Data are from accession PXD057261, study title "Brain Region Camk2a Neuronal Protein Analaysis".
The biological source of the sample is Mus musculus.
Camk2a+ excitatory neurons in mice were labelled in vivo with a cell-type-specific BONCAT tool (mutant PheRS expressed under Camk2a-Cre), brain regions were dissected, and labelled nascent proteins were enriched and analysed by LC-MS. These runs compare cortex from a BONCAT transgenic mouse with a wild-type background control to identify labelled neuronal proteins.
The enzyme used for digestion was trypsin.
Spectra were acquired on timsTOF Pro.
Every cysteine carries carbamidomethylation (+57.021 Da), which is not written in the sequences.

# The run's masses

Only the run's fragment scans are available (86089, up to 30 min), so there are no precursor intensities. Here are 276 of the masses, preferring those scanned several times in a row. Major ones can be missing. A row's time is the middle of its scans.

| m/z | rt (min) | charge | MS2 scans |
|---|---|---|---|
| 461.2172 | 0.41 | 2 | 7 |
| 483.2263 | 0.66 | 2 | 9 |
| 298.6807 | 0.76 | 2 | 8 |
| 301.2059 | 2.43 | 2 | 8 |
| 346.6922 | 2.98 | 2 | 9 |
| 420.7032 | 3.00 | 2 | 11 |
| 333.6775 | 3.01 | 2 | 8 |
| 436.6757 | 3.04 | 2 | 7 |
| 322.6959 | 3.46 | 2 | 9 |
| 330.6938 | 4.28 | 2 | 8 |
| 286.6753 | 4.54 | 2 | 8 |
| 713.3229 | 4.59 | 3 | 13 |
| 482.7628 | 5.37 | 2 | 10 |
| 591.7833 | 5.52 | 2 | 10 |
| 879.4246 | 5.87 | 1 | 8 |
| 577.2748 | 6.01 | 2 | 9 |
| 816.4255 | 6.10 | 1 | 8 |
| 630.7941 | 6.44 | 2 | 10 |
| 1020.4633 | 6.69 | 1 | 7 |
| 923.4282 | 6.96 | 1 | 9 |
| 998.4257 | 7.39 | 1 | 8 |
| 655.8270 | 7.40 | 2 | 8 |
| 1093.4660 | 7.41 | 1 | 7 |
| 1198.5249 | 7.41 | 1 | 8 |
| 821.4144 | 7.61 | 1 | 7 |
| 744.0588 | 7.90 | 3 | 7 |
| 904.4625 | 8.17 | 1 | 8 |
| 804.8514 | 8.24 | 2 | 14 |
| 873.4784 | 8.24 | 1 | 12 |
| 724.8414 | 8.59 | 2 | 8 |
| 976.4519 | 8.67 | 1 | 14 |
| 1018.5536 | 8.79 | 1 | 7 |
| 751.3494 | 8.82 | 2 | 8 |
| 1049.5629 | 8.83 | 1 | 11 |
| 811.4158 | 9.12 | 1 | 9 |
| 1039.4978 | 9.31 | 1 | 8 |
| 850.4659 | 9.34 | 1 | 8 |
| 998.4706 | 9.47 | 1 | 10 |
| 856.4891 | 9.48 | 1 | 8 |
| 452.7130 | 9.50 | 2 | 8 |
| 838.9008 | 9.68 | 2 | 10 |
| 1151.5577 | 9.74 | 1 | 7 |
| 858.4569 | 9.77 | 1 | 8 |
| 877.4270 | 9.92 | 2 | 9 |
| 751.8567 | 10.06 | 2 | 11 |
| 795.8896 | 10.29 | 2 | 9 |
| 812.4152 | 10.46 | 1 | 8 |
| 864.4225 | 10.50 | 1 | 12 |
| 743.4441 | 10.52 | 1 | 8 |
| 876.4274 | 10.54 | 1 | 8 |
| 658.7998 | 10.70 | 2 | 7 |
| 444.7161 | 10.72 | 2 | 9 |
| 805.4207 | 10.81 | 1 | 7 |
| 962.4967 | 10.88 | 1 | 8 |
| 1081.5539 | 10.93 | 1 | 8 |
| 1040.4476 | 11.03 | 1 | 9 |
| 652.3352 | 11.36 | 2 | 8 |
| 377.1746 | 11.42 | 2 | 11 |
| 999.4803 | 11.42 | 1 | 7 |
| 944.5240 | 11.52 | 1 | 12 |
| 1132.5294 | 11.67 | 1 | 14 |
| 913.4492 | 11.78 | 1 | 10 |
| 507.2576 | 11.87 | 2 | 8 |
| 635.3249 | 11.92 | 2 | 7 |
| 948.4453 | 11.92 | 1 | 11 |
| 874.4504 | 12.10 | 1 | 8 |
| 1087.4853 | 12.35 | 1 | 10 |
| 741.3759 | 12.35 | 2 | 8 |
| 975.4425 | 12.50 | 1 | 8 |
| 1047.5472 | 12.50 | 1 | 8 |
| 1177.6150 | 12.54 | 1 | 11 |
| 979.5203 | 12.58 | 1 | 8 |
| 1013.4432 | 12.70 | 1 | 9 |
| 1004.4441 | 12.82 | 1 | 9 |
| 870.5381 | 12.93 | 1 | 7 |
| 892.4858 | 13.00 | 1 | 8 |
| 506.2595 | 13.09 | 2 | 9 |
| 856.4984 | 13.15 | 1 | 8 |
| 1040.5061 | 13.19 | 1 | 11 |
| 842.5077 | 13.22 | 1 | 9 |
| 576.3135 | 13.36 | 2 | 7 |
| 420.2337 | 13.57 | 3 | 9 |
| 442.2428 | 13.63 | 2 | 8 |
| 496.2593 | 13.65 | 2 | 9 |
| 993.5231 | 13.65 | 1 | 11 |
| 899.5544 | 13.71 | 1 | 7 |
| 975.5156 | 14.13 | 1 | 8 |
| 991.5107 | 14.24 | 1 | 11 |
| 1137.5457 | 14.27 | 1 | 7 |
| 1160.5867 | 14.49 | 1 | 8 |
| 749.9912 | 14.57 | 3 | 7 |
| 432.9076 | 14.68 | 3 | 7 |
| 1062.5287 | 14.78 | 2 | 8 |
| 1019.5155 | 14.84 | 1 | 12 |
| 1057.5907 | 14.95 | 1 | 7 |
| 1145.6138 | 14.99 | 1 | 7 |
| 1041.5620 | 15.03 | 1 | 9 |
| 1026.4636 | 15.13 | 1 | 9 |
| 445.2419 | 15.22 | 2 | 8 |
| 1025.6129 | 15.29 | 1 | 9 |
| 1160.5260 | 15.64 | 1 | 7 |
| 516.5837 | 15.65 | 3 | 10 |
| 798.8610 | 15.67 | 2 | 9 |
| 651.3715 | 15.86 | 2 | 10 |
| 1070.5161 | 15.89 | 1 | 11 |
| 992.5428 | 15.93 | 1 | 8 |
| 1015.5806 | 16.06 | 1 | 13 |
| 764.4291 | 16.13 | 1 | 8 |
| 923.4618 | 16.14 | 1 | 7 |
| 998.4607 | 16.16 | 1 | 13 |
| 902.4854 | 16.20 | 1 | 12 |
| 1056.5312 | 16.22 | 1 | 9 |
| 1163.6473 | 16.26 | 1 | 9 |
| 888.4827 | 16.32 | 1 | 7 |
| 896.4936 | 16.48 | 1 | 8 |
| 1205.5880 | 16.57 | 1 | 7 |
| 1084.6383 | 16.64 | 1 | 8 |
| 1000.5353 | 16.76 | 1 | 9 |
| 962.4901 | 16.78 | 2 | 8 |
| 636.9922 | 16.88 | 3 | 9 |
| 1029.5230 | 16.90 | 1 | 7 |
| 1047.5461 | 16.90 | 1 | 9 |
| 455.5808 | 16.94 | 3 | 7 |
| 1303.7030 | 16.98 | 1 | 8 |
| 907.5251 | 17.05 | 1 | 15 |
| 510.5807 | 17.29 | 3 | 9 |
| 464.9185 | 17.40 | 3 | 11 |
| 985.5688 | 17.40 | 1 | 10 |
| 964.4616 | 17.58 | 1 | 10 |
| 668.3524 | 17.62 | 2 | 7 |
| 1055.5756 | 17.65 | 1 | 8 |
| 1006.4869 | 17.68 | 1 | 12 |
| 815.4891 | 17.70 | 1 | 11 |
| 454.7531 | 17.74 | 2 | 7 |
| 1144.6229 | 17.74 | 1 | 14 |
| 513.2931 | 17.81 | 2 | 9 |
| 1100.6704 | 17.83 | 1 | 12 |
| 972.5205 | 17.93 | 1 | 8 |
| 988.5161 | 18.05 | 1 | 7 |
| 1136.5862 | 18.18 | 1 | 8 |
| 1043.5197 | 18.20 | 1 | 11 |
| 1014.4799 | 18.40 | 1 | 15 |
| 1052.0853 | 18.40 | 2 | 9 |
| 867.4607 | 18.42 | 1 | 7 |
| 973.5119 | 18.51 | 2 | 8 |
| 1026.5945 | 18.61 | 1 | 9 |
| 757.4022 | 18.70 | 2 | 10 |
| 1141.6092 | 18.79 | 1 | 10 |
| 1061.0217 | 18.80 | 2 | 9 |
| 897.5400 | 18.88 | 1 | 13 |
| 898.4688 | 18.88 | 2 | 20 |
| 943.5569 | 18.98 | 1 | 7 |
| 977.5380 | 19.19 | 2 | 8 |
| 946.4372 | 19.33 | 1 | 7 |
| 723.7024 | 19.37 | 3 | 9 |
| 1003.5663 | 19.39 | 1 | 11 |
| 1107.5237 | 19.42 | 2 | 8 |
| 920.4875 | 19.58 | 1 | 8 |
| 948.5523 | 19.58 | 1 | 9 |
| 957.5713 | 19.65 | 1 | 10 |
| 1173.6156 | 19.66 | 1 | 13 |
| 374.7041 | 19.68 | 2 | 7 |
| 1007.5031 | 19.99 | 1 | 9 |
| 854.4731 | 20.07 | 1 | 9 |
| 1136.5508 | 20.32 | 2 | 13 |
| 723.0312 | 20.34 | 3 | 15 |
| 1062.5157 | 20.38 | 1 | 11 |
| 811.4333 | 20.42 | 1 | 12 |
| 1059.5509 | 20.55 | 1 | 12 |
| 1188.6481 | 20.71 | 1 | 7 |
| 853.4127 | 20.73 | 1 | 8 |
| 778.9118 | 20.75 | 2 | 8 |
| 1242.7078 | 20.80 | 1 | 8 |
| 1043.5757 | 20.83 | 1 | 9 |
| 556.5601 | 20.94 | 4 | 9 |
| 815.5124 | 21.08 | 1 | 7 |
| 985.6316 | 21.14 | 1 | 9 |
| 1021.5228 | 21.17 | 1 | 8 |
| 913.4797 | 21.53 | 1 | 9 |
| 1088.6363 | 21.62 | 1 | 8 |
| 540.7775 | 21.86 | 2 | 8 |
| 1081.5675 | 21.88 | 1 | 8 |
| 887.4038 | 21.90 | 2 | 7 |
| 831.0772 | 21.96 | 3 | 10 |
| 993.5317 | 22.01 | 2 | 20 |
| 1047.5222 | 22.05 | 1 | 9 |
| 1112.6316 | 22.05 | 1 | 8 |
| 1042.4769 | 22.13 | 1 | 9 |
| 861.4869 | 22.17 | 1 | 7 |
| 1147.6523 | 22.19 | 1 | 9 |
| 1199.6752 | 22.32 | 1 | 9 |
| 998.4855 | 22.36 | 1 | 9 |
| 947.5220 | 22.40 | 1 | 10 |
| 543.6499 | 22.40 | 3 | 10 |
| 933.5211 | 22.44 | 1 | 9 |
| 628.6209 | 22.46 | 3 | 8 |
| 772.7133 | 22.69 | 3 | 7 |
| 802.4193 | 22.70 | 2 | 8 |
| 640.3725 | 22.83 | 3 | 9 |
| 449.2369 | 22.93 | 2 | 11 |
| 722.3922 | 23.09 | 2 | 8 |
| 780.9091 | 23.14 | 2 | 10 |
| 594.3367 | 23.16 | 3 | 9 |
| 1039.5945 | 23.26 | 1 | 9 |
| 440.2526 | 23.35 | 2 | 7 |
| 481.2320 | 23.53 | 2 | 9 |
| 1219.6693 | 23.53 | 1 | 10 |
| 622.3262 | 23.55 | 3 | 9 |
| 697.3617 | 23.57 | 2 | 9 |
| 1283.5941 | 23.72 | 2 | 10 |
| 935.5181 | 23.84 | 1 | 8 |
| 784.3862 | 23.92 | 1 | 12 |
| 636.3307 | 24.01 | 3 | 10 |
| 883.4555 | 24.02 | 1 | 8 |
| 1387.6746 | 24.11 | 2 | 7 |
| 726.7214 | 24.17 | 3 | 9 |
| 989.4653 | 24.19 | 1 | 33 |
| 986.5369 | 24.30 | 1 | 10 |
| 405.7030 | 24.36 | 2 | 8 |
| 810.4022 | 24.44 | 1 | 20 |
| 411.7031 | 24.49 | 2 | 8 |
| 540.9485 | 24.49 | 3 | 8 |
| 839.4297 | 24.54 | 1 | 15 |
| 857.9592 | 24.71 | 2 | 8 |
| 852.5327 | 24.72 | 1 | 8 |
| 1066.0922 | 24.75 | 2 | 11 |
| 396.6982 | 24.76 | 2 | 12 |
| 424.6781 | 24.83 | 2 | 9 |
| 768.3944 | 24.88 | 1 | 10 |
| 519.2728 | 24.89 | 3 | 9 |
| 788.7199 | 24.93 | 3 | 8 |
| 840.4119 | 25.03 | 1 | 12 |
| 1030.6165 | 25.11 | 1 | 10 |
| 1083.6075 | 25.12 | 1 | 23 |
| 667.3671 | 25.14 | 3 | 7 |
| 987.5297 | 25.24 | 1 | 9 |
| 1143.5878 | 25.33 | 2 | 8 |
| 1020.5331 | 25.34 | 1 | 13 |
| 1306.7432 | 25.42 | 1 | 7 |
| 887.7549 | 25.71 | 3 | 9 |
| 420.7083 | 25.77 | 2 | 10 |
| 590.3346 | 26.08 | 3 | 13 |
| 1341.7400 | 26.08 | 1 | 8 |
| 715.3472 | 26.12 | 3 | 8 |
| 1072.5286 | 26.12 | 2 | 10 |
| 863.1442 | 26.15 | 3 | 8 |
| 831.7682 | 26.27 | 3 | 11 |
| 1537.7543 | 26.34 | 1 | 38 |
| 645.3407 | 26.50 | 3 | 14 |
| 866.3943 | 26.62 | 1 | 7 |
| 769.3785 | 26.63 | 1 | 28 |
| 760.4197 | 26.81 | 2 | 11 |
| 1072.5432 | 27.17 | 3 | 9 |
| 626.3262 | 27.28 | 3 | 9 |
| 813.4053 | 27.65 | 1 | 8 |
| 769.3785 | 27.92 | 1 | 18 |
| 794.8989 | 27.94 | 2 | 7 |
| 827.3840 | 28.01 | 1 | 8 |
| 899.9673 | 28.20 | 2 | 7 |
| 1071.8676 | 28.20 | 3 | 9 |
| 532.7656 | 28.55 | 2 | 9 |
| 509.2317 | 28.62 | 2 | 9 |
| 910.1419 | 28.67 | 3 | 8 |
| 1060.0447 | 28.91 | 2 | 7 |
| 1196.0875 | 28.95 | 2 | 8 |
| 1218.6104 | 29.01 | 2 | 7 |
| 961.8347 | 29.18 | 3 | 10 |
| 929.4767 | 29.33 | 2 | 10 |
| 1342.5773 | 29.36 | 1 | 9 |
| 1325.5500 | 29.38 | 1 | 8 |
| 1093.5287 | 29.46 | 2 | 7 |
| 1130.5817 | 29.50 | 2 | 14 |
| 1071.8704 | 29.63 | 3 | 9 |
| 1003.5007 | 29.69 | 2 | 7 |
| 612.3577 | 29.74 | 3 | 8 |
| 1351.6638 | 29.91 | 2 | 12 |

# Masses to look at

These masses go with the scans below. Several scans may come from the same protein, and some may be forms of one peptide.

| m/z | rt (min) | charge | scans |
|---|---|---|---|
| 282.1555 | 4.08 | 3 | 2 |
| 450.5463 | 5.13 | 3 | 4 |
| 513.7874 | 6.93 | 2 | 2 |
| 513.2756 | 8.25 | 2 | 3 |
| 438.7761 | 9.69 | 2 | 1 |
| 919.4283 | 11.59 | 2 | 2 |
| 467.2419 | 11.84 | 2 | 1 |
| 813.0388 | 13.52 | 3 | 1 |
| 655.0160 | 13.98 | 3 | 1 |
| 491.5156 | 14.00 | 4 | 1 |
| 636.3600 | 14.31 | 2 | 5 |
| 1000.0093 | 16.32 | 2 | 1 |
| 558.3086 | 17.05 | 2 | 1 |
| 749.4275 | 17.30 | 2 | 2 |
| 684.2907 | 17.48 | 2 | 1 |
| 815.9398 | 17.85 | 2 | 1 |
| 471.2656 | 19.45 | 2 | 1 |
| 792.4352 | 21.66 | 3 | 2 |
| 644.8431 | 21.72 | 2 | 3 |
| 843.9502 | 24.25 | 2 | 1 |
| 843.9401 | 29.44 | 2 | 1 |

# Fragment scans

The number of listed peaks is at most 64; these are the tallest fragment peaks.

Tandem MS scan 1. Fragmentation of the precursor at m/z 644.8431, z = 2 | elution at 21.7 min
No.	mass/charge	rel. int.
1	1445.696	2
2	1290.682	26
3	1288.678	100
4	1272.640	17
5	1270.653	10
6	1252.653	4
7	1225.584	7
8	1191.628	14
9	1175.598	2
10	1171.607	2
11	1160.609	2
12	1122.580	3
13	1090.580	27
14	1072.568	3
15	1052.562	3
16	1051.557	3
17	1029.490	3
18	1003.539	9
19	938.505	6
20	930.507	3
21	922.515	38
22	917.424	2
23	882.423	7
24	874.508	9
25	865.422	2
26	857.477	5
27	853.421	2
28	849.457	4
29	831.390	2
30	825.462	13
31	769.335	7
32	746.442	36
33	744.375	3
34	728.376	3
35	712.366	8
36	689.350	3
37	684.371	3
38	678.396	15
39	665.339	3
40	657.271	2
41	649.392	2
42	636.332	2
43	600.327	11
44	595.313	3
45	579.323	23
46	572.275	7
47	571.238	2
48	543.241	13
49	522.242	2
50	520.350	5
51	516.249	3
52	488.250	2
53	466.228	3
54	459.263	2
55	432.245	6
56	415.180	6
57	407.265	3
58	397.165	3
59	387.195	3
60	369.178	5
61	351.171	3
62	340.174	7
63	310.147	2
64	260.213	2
Possible sequences:
#1 PTSEQPELFLK: 99%
Source protein: Serine/threonine-protein phosphatase 2A 56 kDa regulatory subunit epsilon isoform (Ppp2r5e, Q61151)
Peak labels:
407.265,y3
415.180,b4
520.350,y4
543.241,b5
636.332,parent-17^2+
649.392,y5
746.442,y6
769.335,b7
857.477,y7-17
874.508,y7
882.423,b8
1003.539,y8
1029.490,b9
1072.568,y9-18
1090.580,y9
1191.628,y10
1288.678,parent

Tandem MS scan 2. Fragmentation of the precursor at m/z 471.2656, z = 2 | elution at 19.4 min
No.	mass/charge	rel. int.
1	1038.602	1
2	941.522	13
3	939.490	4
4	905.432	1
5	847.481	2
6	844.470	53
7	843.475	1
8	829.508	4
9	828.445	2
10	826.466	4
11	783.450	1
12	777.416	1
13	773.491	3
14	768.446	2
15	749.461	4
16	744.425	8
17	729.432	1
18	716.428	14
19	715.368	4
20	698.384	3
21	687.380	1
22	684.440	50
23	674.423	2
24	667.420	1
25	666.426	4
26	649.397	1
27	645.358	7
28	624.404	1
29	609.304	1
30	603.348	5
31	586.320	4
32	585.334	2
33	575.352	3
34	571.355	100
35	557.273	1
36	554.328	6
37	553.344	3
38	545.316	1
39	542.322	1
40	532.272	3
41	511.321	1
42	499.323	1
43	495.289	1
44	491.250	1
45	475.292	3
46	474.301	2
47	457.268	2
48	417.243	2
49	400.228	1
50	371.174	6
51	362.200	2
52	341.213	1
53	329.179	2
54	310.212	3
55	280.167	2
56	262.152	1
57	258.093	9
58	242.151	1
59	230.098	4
Possible sequences:
#1 PCLPVLSR: 99%
Source protein: Importin subunit alpha-7 (Kpna6, O35345)
Peak labels:
230.098,a2
258.093,b2
262.152,y2
310.212,int. LPV
371.174,b3
474.301,y4
553.344,y5-18
554.328,y5-17
571.355,y5
666.426,y6-18
684.440,y6
826.466,y7-18
844.470,y7
941.522,parent

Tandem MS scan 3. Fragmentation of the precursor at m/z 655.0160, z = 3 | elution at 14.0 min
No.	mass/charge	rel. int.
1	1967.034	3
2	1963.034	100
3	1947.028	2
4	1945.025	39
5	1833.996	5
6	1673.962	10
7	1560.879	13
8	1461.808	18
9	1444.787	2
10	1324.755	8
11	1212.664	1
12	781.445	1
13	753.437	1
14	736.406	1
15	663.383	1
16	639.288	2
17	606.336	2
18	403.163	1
Possible sequences:
#1 ECIVHLCVAKPDRPLR: 90%
Source protein: cAMP-dependent protein kinase type I-beta regulatory subunit (Prkar1b, P12849)
Peak labels:
403.163,b3
606.336,y10^2+
639.288,b5
736.406,y6-17
753.437,y6
1324.755,y11
1444.787,y12-17
1461.808,y12
1560.879,y13
1673.962,y14
1833.996,y15
1963.034,parent

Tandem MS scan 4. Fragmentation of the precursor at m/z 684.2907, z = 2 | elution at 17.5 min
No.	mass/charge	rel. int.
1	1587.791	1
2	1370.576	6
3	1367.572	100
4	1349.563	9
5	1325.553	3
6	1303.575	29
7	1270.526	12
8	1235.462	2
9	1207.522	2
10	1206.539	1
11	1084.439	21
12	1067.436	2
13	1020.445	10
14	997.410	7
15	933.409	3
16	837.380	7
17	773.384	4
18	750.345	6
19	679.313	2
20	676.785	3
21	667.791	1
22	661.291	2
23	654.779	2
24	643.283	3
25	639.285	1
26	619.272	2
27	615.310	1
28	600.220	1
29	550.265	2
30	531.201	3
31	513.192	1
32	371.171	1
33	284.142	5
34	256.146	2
Possible sequences: unassigned

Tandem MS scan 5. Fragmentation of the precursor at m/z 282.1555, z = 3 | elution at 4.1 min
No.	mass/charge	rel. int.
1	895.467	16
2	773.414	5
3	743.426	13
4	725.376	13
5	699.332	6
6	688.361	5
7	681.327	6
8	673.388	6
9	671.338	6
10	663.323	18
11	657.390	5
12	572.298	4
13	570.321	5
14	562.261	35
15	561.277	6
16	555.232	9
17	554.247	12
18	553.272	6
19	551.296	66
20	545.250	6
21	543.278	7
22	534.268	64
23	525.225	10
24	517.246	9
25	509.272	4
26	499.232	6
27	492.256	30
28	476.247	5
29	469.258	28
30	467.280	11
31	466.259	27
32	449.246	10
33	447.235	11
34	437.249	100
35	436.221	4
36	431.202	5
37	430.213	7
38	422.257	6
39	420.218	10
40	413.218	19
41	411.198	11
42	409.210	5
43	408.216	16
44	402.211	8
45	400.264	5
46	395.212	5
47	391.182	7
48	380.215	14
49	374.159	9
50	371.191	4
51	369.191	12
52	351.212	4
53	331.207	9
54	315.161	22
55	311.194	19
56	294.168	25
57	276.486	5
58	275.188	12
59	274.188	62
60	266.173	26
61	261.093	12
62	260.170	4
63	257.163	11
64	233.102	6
Possible sequences:
#1 RHGYGVR: 85%
Source protein: Junctophilin-4 (Jph4, Q80WT0) (or a close relative)
Peak labels:
257.163,y2-17
266.173,a2
274.188,y2
294.168,b2
331.207,y3
534.268,y5-17
551.296,y5
553.272,b5-18
554.247,b5-17
688.361,y6

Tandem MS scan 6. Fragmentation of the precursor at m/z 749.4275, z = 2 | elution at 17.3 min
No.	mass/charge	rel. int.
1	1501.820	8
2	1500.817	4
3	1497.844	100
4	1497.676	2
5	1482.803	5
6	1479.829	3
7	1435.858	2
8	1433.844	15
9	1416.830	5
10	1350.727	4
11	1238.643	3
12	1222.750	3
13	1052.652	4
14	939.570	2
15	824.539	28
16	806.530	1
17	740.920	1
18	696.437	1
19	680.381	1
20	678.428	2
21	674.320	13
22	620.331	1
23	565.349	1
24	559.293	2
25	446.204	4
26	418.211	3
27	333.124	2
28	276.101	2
Possible sequences:
#1 M(ox)QGILDPRPTIIK: 99%
Source protein: Gephyrin (Gphn, Q8BUV3)
Peak labels:
276.101,b2
333.124,b3
418.211,a4
446.204,b4
559.293,b5
565.349,int. PRPTI
674.320,b6
678.428,int. PRPTII
740.920,parent-17^2+
806.530,y7-18
824.539,y7
939.570,y8
1052.652,y9
1222.750,y11
1238.643,b11
1497.844,parent

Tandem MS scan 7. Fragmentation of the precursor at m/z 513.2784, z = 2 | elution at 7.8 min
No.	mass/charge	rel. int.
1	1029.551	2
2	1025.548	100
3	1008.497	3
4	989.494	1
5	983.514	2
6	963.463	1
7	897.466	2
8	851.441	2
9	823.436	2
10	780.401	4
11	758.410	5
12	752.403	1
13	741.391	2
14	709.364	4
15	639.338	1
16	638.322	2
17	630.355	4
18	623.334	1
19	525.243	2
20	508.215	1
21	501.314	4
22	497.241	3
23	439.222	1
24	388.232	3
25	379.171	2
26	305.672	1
Possible sequences:
#1 (pyro)-QRQEIAAAR: 99%
Source protein: Junctophilin-4 (Jph4, Q80WT0)
Peak labels:
379.171,b3-17
388.232,y4
501.314,y5
508.215,b4-17
525.243,b4
630.355,y6
638.322,b5
709.364,b6
741.391,y7-17
752.403,a7
758.410,y7
780.401,b7
851.441,b8
1025.548,parent

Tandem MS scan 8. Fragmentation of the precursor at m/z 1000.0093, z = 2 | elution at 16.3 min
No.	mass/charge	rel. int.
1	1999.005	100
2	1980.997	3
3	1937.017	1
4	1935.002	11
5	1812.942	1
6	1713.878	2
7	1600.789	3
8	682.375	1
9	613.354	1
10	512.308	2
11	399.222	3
Possible sequences:
#1 ADVIITSGGVSM(ox)GEKDYLK: 90%
Source protein: Gephyrin (Gphn, Q8BUV3)
Peak labels:
399.222,b4
512.308,b5
613.354,b6
682.375,b7-18
1600.789,y15
1713.878,y16
1812.942,y17
1999.005,parent

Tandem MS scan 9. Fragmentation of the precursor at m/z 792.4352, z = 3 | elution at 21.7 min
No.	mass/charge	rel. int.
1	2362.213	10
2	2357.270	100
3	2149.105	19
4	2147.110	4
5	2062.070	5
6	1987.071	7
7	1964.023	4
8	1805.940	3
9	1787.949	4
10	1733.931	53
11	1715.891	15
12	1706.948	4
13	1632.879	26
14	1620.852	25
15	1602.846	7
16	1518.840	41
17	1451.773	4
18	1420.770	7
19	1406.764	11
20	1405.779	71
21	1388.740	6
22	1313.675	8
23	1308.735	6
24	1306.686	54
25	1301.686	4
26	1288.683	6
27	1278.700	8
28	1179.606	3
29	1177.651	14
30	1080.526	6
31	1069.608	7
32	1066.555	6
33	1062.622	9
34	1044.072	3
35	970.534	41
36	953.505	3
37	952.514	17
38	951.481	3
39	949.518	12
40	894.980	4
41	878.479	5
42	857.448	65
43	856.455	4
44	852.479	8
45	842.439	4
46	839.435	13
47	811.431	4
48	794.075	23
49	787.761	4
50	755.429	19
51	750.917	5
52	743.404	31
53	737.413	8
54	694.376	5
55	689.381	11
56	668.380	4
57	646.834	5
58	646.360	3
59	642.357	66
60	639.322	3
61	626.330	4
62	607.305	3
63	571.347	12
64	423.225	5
Possible sequences:
#1 LLSKEPSPPIDEVINTPGVVDR: 99%
Source protein: Importin subunit alpha-7 (Kpna6, O35345)
Peak labels:
423.225,int. PPID
571.347,b5
607.305,int. PSPPID
642.357,y6
694.376,b13-18^2+
737.413,b7-18
743.404,y7
750.917,b14-18^2+
755.429,b7
839.435,y8-18
852.479,b8
857.448,y8
949.518,b9
952.514,y9-18
953.505,y9-17
970.534,y9
1062.622,b10
1066.555,y20-17^2+
1069.608,y10
1177.651,b11
1278.700,a12
1288.683,b12-18
1306.686,b12
1313.675,y12
1388.740,b13-17
1405.779,b13
1518.840,b14
1602.846,y15-18
1620.852,y15
1632.879,b15
1715.891,b16-18
1733.931,b16
1787.949,y17-17
1987.071,b19
2062.070,y19
2149.105,y20

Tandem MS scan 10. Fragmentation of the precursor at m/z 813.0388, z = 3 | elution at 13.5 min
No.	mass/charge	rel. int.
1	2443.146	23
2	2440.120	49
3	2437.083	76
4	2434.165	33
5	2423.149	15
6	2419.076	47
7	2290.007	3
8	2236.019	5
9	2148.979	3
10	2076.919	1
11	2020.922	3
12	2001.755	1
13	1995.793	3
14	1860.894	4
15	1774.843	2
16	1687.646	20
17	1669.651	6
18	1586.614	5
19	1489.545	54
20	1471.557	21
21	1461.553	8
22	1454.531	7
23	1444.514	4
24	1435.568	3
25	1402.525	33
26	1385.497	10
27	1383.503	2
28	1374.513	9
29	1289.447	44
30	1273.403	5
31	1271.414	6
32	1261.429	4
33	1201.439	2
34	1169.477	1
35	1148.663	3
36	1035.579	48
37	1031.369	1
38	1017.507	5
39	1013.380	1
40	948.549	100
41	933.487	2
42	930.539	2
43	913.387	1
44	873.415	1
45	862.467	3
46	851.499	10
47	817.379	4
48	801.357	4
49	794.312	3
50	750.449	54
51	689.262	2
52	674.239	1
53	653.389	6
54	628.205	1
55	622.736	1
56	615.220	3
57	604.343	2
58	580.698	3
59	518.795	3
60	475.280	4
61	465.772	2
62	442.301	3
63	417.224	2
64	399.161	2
Possible sequences:
#1 SNSQCDSHDEEISPTPPNPVVK: 99%
Source protein: cAMP-dependent protein kinase type I-beta regulatory subunit (Prkar1b, P12849)
Peak labels:
399.161,b4-18
442.301,y4
465.772,y9-18^2+
580.698,b10^2+
604.343,int. PPNPVV
750.449,y7
851.499,y8
930.539,y9-18
948.549,y9
1035.579,y10
1148.663,y11
1271.414,b11-18
1374.513,a12
1385.497,b12-17
1402.525,b12
1461.553,a13
1489.545,b13
1687.646,b15
1860.894,y17
1995.793,b18
2020.922,y18
2148.979,y19
2236.019,y20
2437.083,parent

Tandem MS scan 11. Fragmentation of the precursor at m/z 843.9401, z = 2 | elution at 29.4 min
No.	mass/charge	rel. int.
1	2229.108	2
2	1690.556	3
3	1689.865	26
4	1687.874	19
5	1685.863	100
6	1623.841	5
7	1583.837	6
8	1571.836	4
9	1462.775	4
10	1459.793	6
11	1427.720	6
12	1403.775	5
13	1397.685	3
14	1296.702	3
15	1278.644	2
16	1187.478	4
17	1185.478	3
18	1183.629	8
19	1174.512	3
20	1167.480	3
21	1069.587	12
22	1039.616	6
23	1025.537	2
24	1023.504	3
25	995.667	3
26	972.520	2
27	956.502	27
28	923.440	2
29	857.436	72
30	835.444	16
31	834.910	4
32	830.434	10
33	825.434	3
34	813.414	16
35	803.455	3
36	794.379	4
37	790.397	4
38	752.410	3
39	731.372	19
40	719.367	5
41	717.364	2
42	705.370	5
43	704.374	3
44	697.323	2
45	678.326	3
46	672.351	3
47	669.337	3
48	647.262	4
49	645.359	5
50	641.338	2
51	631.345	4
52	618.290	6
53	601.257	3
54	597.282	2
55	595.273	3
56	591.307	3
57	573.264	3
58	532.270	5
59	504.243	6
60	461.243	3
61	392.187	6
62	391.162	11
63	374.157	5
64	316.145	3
Possible sequences:
#1 NEFLNLVPDIEEVR: 99%
Source protein: Kinesin-like protein KIF1B (Kif1b, Q60575)
Peak labels:
391.162,b3
504.243,b4
532.270,y4
601.257,b5-17
618.290,b5
645.359,y5
731.372,b6
813.414,b7-17
830.434,b7
857.436,y7
956.502,y8
1069.587,y9
1183.629,y10
1296.702,y11

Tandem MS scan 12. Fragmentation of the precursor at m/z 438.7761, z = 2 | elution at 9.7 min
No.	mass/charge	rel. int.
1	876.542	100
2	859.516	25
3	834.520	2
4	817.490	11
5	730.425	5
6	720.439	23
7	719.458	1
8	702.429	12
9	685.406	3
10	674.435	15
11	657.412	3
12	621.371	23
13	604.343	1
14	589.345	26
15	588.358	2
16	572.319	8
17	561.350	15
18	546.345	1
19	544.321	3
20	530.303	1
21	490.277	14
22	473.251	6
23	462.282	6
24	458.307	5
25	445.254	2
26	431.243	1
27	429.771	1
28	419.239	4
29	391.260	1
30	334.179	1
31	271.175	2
Possible sequences:
#1 RVYAVLR: 99%
Source protein: Rho GTPase-activating protein 23 (Arhgap23, Q69ZH9)
Peak labels:
271.175,y2-17
419.239,b3
429.771,parent-18^2+
458.307,y4
462.282,a4
473.251,b4-17
490.277,b4
561.350,a5
572.319,b5-17
589.345,b5
604.343,y5-17
621.371,y5
674.435,a6
685.406,b6-17
702.429,b6
720.439,y6
876.542,parent

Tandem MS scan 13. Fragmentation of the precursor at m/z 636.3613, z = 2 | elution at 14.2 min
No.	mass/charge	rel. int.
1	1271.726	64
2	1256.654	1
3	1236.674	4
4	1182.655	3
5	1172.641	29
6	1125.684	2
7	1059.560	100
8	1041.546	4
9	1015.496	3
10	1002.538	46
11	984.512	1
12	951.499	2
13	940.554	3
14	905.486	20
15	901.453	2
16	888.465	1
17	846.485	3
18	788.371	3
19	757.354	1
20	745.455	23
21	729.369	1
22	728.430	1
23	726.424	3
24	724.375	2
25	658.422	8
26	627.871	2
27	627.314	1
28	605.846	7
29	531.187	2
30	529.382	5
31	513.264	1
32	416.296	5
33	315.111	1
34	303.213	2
Possible sequences:
#1 VLGPCSEILKR: 99%
Source protein: cAMP-dependent protein kinase type I-beta regulatory subunit (Prkar1b, P12849)
Peak labels:
303.213,y2
315.111,int. GPC
416.296,y3
529.382,y4
658.422,y5
728.430,y6-17
745.455,y6
888.465,y7-17
905.486,y7
951.499,b9-18
1002.538,y8
1041.546,y9-18
1059.560,y9
1172.641,y10

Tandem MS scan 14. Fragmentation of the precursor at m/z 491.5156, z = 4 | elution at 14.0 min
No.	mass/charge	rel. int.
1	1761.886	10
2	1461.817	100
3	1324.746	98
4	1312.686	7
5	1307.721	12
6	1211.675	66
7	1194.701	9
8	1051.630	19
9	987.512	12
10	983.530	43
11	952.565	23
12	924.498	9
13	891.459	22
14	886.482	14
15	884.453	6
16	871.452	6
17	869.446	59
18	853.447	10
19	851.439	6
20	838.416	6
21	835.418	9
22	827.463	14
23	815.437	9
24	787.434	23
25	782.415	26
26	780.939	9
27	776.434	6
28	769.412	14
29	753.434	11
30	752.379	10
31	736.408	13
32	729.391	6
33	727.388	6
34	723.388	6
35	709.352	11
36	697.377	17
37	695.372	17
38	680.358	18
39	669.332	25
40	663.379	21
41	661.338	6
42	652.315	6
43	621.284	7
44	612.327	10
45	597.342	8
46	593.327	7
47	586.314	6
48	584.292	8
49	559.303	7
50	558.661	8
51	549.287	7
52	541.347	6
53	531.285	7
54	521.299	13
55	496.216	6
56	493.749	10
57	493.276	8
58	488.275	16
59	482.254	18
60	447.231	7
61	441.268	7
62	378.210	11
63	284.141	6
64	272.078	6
Same neutral mass as scan 3, in a different charge state and at about the same time. The peaks in common include that scan's y6, y11 and y12.
Possible sequences:
#1 ECIVHLCVAKPDRPLR: 99%
Source protein: cAMP-dependent protein kinase type I-beta regulatory subunit (Prkar1b, P12849)
Peak labels:
441.268,y7^2+
541.347,y4
558.661,y14^3+
597.342,y10-18^2+
621.284,b5-18
736.408,y6-17
752.379,b6
753.434,y6
780.939,y13^2+
838.416,b14^2+
952.565,y8
1051.630,y9
1211.675,y10
1307.721,y11-17
1324.746,y11
1461.817,y12

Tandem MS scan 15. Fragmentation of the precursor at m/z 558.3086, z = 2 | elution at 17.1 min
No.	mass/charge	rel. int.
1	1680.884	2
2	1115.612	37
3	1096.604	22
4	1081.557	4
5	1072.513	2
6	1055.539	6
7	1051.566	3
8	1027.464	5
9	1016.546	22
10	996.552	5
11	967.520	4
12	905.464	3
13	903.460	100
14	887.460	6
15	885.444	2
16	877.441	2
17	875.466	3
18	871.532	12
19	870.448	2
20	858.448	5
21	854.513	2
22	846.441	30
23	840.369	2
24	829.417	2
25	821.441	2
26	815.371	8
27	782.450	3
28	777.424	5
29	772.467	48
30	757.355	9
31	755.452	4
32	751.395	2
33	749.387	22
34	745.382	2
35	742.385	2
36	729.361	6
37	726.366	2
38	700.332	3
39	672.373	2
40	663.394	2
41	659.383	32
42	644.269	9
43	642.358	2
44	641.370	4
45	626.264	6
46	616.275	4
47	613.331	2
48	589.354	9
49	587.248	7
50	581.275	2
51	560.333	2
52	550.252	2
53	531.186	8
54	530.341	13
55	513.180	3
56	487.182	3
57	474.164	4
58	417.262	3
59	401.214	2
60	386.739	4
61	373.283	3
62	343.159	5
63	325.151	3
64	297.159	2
Against scan 13, this peptide measures about 156.11 Da lighter. Moved by the same mass: that scan's y4 to 373.283 (y3 here), y6 to 589.354 (y5 here), y7 to 749.387 (y6 here), y8 to 846.441 (y7 here), y9 to 903.460 (y8 here).
Possible sequences:
#1 VLGPCSEILK: 99%
Source protein: cAMP-dependent protein kinase type I-beta regulatory subunit (Prkar1b, P12849)
Peak labels:
373.283,y3
474.164,int. PCSE
587.248,int. PCSEI
589.354,y5
700.332,int. PCSEIL
749.387,y6
829.417,y7-17
846.441,y7
885.444,y8-18
903.460,y8
1016.546,y9
1115.612,parent

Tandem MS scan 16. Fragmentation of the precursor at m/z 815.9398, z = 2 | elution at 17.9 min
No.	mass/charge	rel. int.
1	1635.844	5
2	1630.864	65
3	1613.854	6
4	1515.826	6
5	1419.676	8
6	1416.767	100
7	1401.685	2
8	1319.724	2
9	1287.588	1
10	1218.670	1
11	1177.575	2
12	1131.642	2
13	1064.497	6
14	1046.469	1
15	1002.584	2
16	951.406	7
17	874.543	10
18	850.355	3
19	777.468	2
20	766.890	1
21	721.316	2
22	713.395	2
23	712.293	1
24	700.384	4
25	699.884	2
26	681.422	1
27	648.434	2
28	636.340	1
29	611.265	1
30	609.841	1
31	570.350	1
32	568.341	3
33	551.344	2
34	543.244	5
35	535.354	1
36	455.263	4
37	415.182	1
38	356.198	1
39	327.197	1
Possible sequences:
#1 DVPTSEQPELFLKK: 99%
Source protein: Serine/threonine-protein phosphatase 2A 56 kDa regulatory subunit epsilon isoform (Ppp2r5e, Q61151)
Peak labels:
415.182,int. PTSE
535.354,y4
609.841,y10^2+
611.265,b6-18
648.434,y5
699.884,y12-18^2+
700.384,y12-17^2+
874.543,y7
1002.584,y8
1131.642,y9
1218.670,y10
1319.724,y11
1416.767,y12
1515.826,y13
1630.864,parent

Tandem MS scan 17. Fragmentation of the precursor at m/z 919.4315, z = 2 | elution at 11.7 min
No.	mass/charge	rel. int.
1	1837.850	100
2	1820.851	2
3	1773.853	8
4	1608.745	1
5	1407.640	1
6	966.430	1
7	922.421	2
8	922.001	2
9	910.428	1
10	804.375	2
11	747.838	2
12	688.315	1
Possible sequences:
#1 TEISGAEIAEEM(ox)EKER: 90%
Source protein: Arf-GAP with SH3 domain, ANK repeat and PH domain-containing protein 2 (Asap2, Q7SIG6)
Peak labels:
688.315,b7
747.838,y13^2+
804.375,y14^2+
910.428,parent-18^2+
966.430,y7
1407.640,y12
1837.850,parent

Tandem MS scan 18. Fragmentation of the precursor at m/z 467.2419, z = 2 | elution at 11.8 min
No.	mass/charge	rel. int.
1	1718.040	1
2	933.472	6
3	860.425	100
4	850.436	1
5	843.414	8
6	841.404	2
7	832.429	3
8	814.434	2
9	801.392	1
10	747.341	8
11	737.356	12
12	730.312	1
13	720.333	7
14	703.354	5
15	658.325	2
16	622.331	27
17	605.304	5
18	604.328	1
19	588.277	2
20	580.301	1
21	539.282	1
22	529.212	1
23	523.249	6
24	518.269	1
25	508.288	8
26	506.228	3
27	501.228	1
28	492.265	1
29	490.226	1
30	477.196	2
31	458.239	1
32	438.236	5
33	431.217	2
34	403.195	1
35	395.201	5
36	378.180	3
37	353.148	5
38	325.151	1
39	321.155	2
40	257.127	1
Possible sequences:
#1 T(-h2o)LDNLGYR: 90%
Source protein: Gamma-adducin (Add3, Q9QYB5)
Peak labels:
321.155,y2-17
378.180,y3-17
395.201,y3
458.239,parent-18^2+
508.288,y4
539.282,b5
605.304,y5-17
622.331,y5
720.333,y6-17
737.356,y6
832.429,y7-18
850.436,y7
933.472,parent

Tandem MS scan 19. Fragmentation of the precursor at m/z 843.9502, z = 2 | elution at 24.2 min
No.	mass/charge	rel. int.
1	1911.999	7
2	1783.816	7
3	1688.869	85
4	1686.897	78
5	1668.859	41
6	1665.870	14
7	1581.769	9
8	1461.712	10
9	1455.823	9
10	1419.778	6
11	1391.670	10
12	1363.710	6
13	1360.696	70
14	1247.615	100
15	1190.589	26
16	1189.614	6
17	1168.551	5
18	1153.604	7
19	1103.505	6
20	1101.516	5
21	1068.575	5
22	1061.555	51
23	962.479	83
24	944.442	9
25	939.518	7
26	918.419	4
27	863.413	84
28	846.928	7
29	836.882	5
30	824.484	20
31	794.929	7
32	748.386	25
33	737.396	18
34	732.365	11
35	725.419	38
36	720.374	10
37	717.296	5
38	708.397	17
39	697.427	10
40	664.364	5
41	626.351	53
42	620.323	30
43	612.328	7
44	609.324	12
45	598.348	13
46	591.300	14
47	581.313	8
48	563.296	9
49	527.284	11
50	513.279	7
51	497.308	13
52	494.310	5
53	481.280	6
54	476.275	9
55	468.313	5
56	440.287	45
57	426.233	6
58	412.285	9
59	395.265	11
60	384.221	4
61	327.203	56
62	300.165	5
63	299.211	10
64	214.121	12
Possible sequences:
#1 VNIIGEVVDQGSTDLK: 99%
Source protein: Gamma-adducin (Add3, Q9QYB5)
Peak labels:
214.121,b2
299.211,a3
327.203,b3
440.287,b4
476.275,y4
497.308,b5
563.296,y5
609.324,b6-17
620.323,y6
626.351,b6
697.427,a7
708.397,b7-17
725.419,b7
737.396,y14^2+
748.386,y7
824.484,b8
863.413,y8
939.518,b9
962.479,y9
1061.555,y10
1190.589,y11
1247.615,y12
1360.696,y13
1686.897,parent

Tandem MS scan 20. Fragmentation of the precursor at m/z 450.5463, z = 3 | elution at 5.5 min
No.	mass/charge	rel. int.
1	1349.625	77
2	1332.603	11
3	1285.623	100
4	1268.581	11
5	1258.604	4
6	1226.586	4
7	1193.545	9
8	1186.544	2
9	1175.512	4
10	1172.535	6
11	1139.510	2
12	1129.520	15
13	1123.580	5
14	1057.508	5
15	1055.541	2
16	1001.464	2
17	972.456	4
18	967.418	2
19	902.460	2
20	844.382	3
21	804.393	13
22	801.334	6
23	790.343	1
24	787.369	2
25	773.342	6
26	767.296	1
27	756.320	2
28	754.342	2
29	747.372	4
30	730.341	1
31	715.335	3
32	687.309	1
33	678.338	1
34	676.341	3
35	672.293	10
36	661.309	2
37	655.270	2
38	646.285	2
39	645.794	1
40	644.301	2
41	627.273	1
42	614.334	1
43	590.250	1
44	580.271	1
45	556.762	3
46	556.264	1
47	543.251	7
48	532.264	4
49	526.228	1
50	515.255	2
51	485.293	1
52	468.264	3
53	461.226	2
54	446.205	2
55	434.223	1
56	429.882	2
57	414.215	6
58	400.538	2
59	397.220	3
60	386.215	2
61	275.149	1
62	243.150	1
Possible sequences:
#1 RQEEEEAM(ox)RR: 90%
Source protein: YTH domain-containing family protein 3 (Ythdf3, Q8BYK6)
Peak labels:
243.150,y4-64^2+
275.149,y4^2+
386.215,a3
414.215,b3
461.226,y3-17
485.293,y4-64
515.255,a4
526.228,b4-17
532.264,y4-17
543.251,b4
614.334,y5-64
644.301,a5
655.270,b5-17
661.309,y5-17
672.293,b5
678.338,y5
773.342,a6
790.343,y6-17
801.334,b6
1001.464,y8-64
1129.520,y9-64
1175.512,b9
1349.625,parent

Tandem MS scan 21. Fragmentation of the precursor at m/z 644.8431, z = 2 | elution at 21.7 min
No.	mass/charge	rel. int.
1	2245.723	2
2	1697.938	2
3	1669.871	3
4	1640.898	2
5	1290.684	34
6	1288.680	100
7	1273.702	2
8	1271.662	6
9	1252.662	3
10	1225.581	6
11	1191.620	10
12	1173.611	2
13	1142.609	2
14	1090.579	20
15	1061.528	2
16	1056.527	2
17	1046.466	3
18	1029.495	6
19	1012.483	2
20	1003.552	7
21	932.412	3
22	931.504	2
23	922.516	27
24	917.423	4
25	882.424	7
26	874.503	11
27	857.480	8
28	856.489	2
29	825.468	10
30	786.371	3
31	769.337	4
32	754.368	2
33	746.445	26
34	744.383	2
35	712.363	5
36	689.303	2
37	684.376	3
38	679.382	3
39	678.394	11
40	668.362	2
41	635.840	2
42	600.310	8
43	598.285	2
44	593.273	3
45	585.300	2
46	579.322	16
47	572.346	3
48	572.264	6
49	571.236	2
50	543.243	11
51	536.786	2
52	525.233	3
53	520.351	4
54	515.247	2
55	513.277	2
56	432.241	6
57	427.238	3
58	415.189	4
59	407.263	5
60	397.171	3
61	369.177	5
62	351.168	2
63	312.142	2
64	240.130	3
Same precursor as scan 1 and at about the same time. Recurring here: scan 1's b9, y3, y4, y6, y7, y8, y9 and y10.
Possible sequences:
#1 PTSEQPELFLK: 99%
Source protein: Serine/threonine-protein phosphatase 2A 56 kDa regulatory subunit epsilon isoform (Ppp2r5e, Q61151)
Peak labels:
397.171,b4-18
407.263,y3
415.189,b4
515.247,a5
520.351,y4
525.233,b5-18
536.786,y9-18^2+
543.243,b5
635.840,parent-18^2+
746.445,y6
769.337,b7
856.489,y7-18
857.480,y7-17
874.503,y7
882.424,b8
1003.552,y8
1029.495,b9
1090.579,y9
1173.611,y10-18
1191.620,y10
1288.680,parent

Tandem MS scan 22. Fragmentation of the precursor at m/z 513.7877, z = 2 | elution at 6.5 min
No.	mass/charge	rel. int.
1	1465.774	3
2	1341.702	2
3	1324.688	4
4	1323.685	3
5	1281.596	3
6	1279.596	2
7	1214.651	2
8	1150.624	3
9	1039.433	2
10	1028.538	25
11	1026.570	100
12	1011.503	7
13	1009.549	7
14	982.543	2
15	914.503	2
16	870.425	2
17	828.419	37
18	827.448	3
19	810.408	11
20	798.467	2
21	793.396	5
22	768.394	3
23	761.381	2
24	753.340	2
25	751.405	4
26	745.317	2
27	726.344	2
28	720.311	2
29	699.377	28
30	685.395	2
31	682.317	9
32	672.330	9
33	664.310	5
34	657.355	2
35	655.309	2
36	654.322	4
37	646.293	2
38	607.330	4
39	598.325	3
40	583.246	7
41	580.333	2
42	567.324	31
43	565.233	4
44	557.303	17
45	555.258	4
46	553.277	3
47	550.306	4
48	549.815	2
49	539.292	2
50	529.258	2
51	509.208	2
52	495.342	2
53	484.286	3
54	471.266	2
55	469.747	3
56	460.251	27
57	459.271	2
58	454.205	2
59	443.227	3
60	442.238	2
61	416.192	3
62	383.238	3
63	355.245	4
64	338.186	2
Possible sequences:
#1 VVRPDPSTR: 98%
Source protein: Rho GTPase-activating protein 23 (Arhgap23, Q69ZH9)
Peak labels:
355.245,b3
442.238,y4-18
443.227,y4-17
460.251,y4
567.324,b5
654.322,y6-18
655.309,y6-17
672.330,y6
751.405,b7
1026.570,parent

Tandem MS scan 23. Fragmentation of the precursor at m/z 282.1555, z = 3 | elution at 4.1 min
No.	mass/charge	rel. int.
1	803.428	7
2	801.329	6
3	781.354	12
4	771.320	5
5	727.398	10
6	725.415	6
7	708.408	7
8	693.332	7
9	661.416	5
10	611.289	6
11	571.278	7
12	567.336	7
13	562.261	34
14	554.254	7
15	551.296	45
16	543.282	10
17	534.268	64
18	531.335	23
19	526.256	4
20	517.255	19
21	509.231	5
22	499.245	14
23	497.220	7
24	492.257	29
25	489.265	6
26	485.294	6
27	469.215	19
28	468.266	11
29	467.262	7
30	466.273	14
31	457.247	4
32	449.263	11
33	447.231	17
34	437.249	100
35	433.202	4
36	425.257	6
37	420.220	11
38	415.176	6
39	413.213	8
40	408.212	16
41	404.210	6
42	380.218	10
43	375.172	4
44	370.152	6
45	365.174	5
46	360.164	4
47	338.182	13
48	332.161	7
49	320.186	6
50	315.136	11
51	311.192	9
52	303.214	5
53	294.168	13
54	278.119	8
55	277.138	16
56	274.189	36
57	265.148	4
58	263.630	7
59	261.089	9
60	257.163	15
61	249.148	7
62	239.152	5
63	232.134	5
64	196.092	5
Possible sequences:
#1 RHGYGVR: 40%
Source protein: Junctophilin-4 (Jph4, Q80WT0) (or a close relative), if the peptide is right
Peak labels:
257.163,y2-17
274.189,y2
277.138,b2-17
294.168,b2
497.220,b4-17
534.268,y5-17
543.282,a5
551.296,y5
554.254,b5-17
571.278,b5

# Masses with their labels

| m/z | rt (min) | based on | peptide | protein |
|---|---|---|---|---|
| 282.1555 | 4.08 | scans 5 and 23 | RHGYGVR | Jph4 (or a close relative) |
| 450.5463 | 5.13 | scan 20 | RQEEEEAM(ox)RR | Ythdf3 |
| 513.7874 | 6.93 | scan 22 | VVRPDPSTR | Arhgap23 |
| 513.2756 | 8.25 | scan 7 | (pyro)-QRQEIAAAR | Jph4 |
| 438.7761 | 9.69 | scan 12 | RVYAVLR | Arhgap23 |
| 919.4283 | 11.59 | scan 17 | TEISGAEIAEEM(ox)EKER | Asap2 |
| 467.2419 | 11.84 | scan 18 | T(-h2o)LDNLGYR | Add3 |
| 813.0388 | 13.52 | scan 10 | SNSQCDSHDEEISPTPPNPVVK | Prkar1b |
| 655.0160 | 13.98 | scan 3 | ECIVHLCVAKPDRPLR | Prkar1b |
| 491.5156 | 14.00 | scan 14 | ECIVHLCVAKPDRPLR | Prkar1b |
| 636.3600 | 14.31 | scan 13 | VLGPCSEILKR | Prkar1b |
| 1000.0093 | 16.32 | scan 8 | ADVIITSGGVSM(ox)GEKDYLK | Gphn |
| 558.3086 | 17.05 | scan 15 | VLGPCSEILK | Prkar1b |
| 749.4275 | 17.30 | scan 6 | M(ox)QGILDPRPTIIK | Gphn |
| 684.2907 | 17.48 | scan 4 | unlabelled | - |
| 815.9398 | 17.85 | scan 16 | DVPTSEQPELFLKK | Ppp2r5e |
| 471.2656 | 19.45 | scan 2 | PCLPVLSR | Kpna6 |
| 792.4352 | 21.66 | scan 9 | LLSKEPSPPIDEVINTPGVVDR | Kpna6 |
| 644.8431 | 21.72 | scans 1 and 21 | PTSEQPELFLK | Ppp2r5e |
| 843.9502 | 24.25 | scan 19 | VNIIGEVVDQGSTDLK | Add3 |
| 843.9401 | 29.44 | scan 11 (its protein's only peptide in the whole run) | NEFLNLVPDIEEVR | Kif1b (rests on one peptide) |

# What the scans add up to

- Scans 1, 16 and 21: 2 peptides of Serine/threonine-protein phosphatase 2A 56 kDa regulatory subunit epsilon isoform (Ppp2r5e, Q61151). These scans cover residues 53-66 of its 467 residues.
- Scans 2 and 9: 2 peptides of Importin subunit alpha-7 (Kpna6, O35345). These scans cover residues 107-128 and 252-259 of its 536 residues.
- Scans 3, 10, 13, 14 and 15: 4 peptides of cAMP-dependent protein kinase type I-beta regulatory subunit (Prkar1b, P12849). These scans cover residues 33-48, 71-92 and 358-368 of its 381 residues.
- Scans 5 and 7: 2 peptides of Junctophilin-4 (Jph4, Q80WT0). These scans cover residues 138-144 and 376-384 of its 628 residues. 1 of the peptides could also come from a close relative. Scan 23 may belong here too.
- Scans 6 and 8: 2 peptides of Gephyrin (Gphn, Q8BUV3). These scans cover residues 598-616 and 679-691 of its 769 residues.
- Scans 12 and 22: 2 peptides of Rho GTPase-activating protein 23 (Arhgap23, Q69ZH9). These scans cover residues 466-474 and 713-719 of its 1483 residues.
- Scans 18 and 19: 2 peptides of Gamma-adducin (Add3, Q9QYB5). These scans cover residues 192-207 and 377-384 of its 706 residues.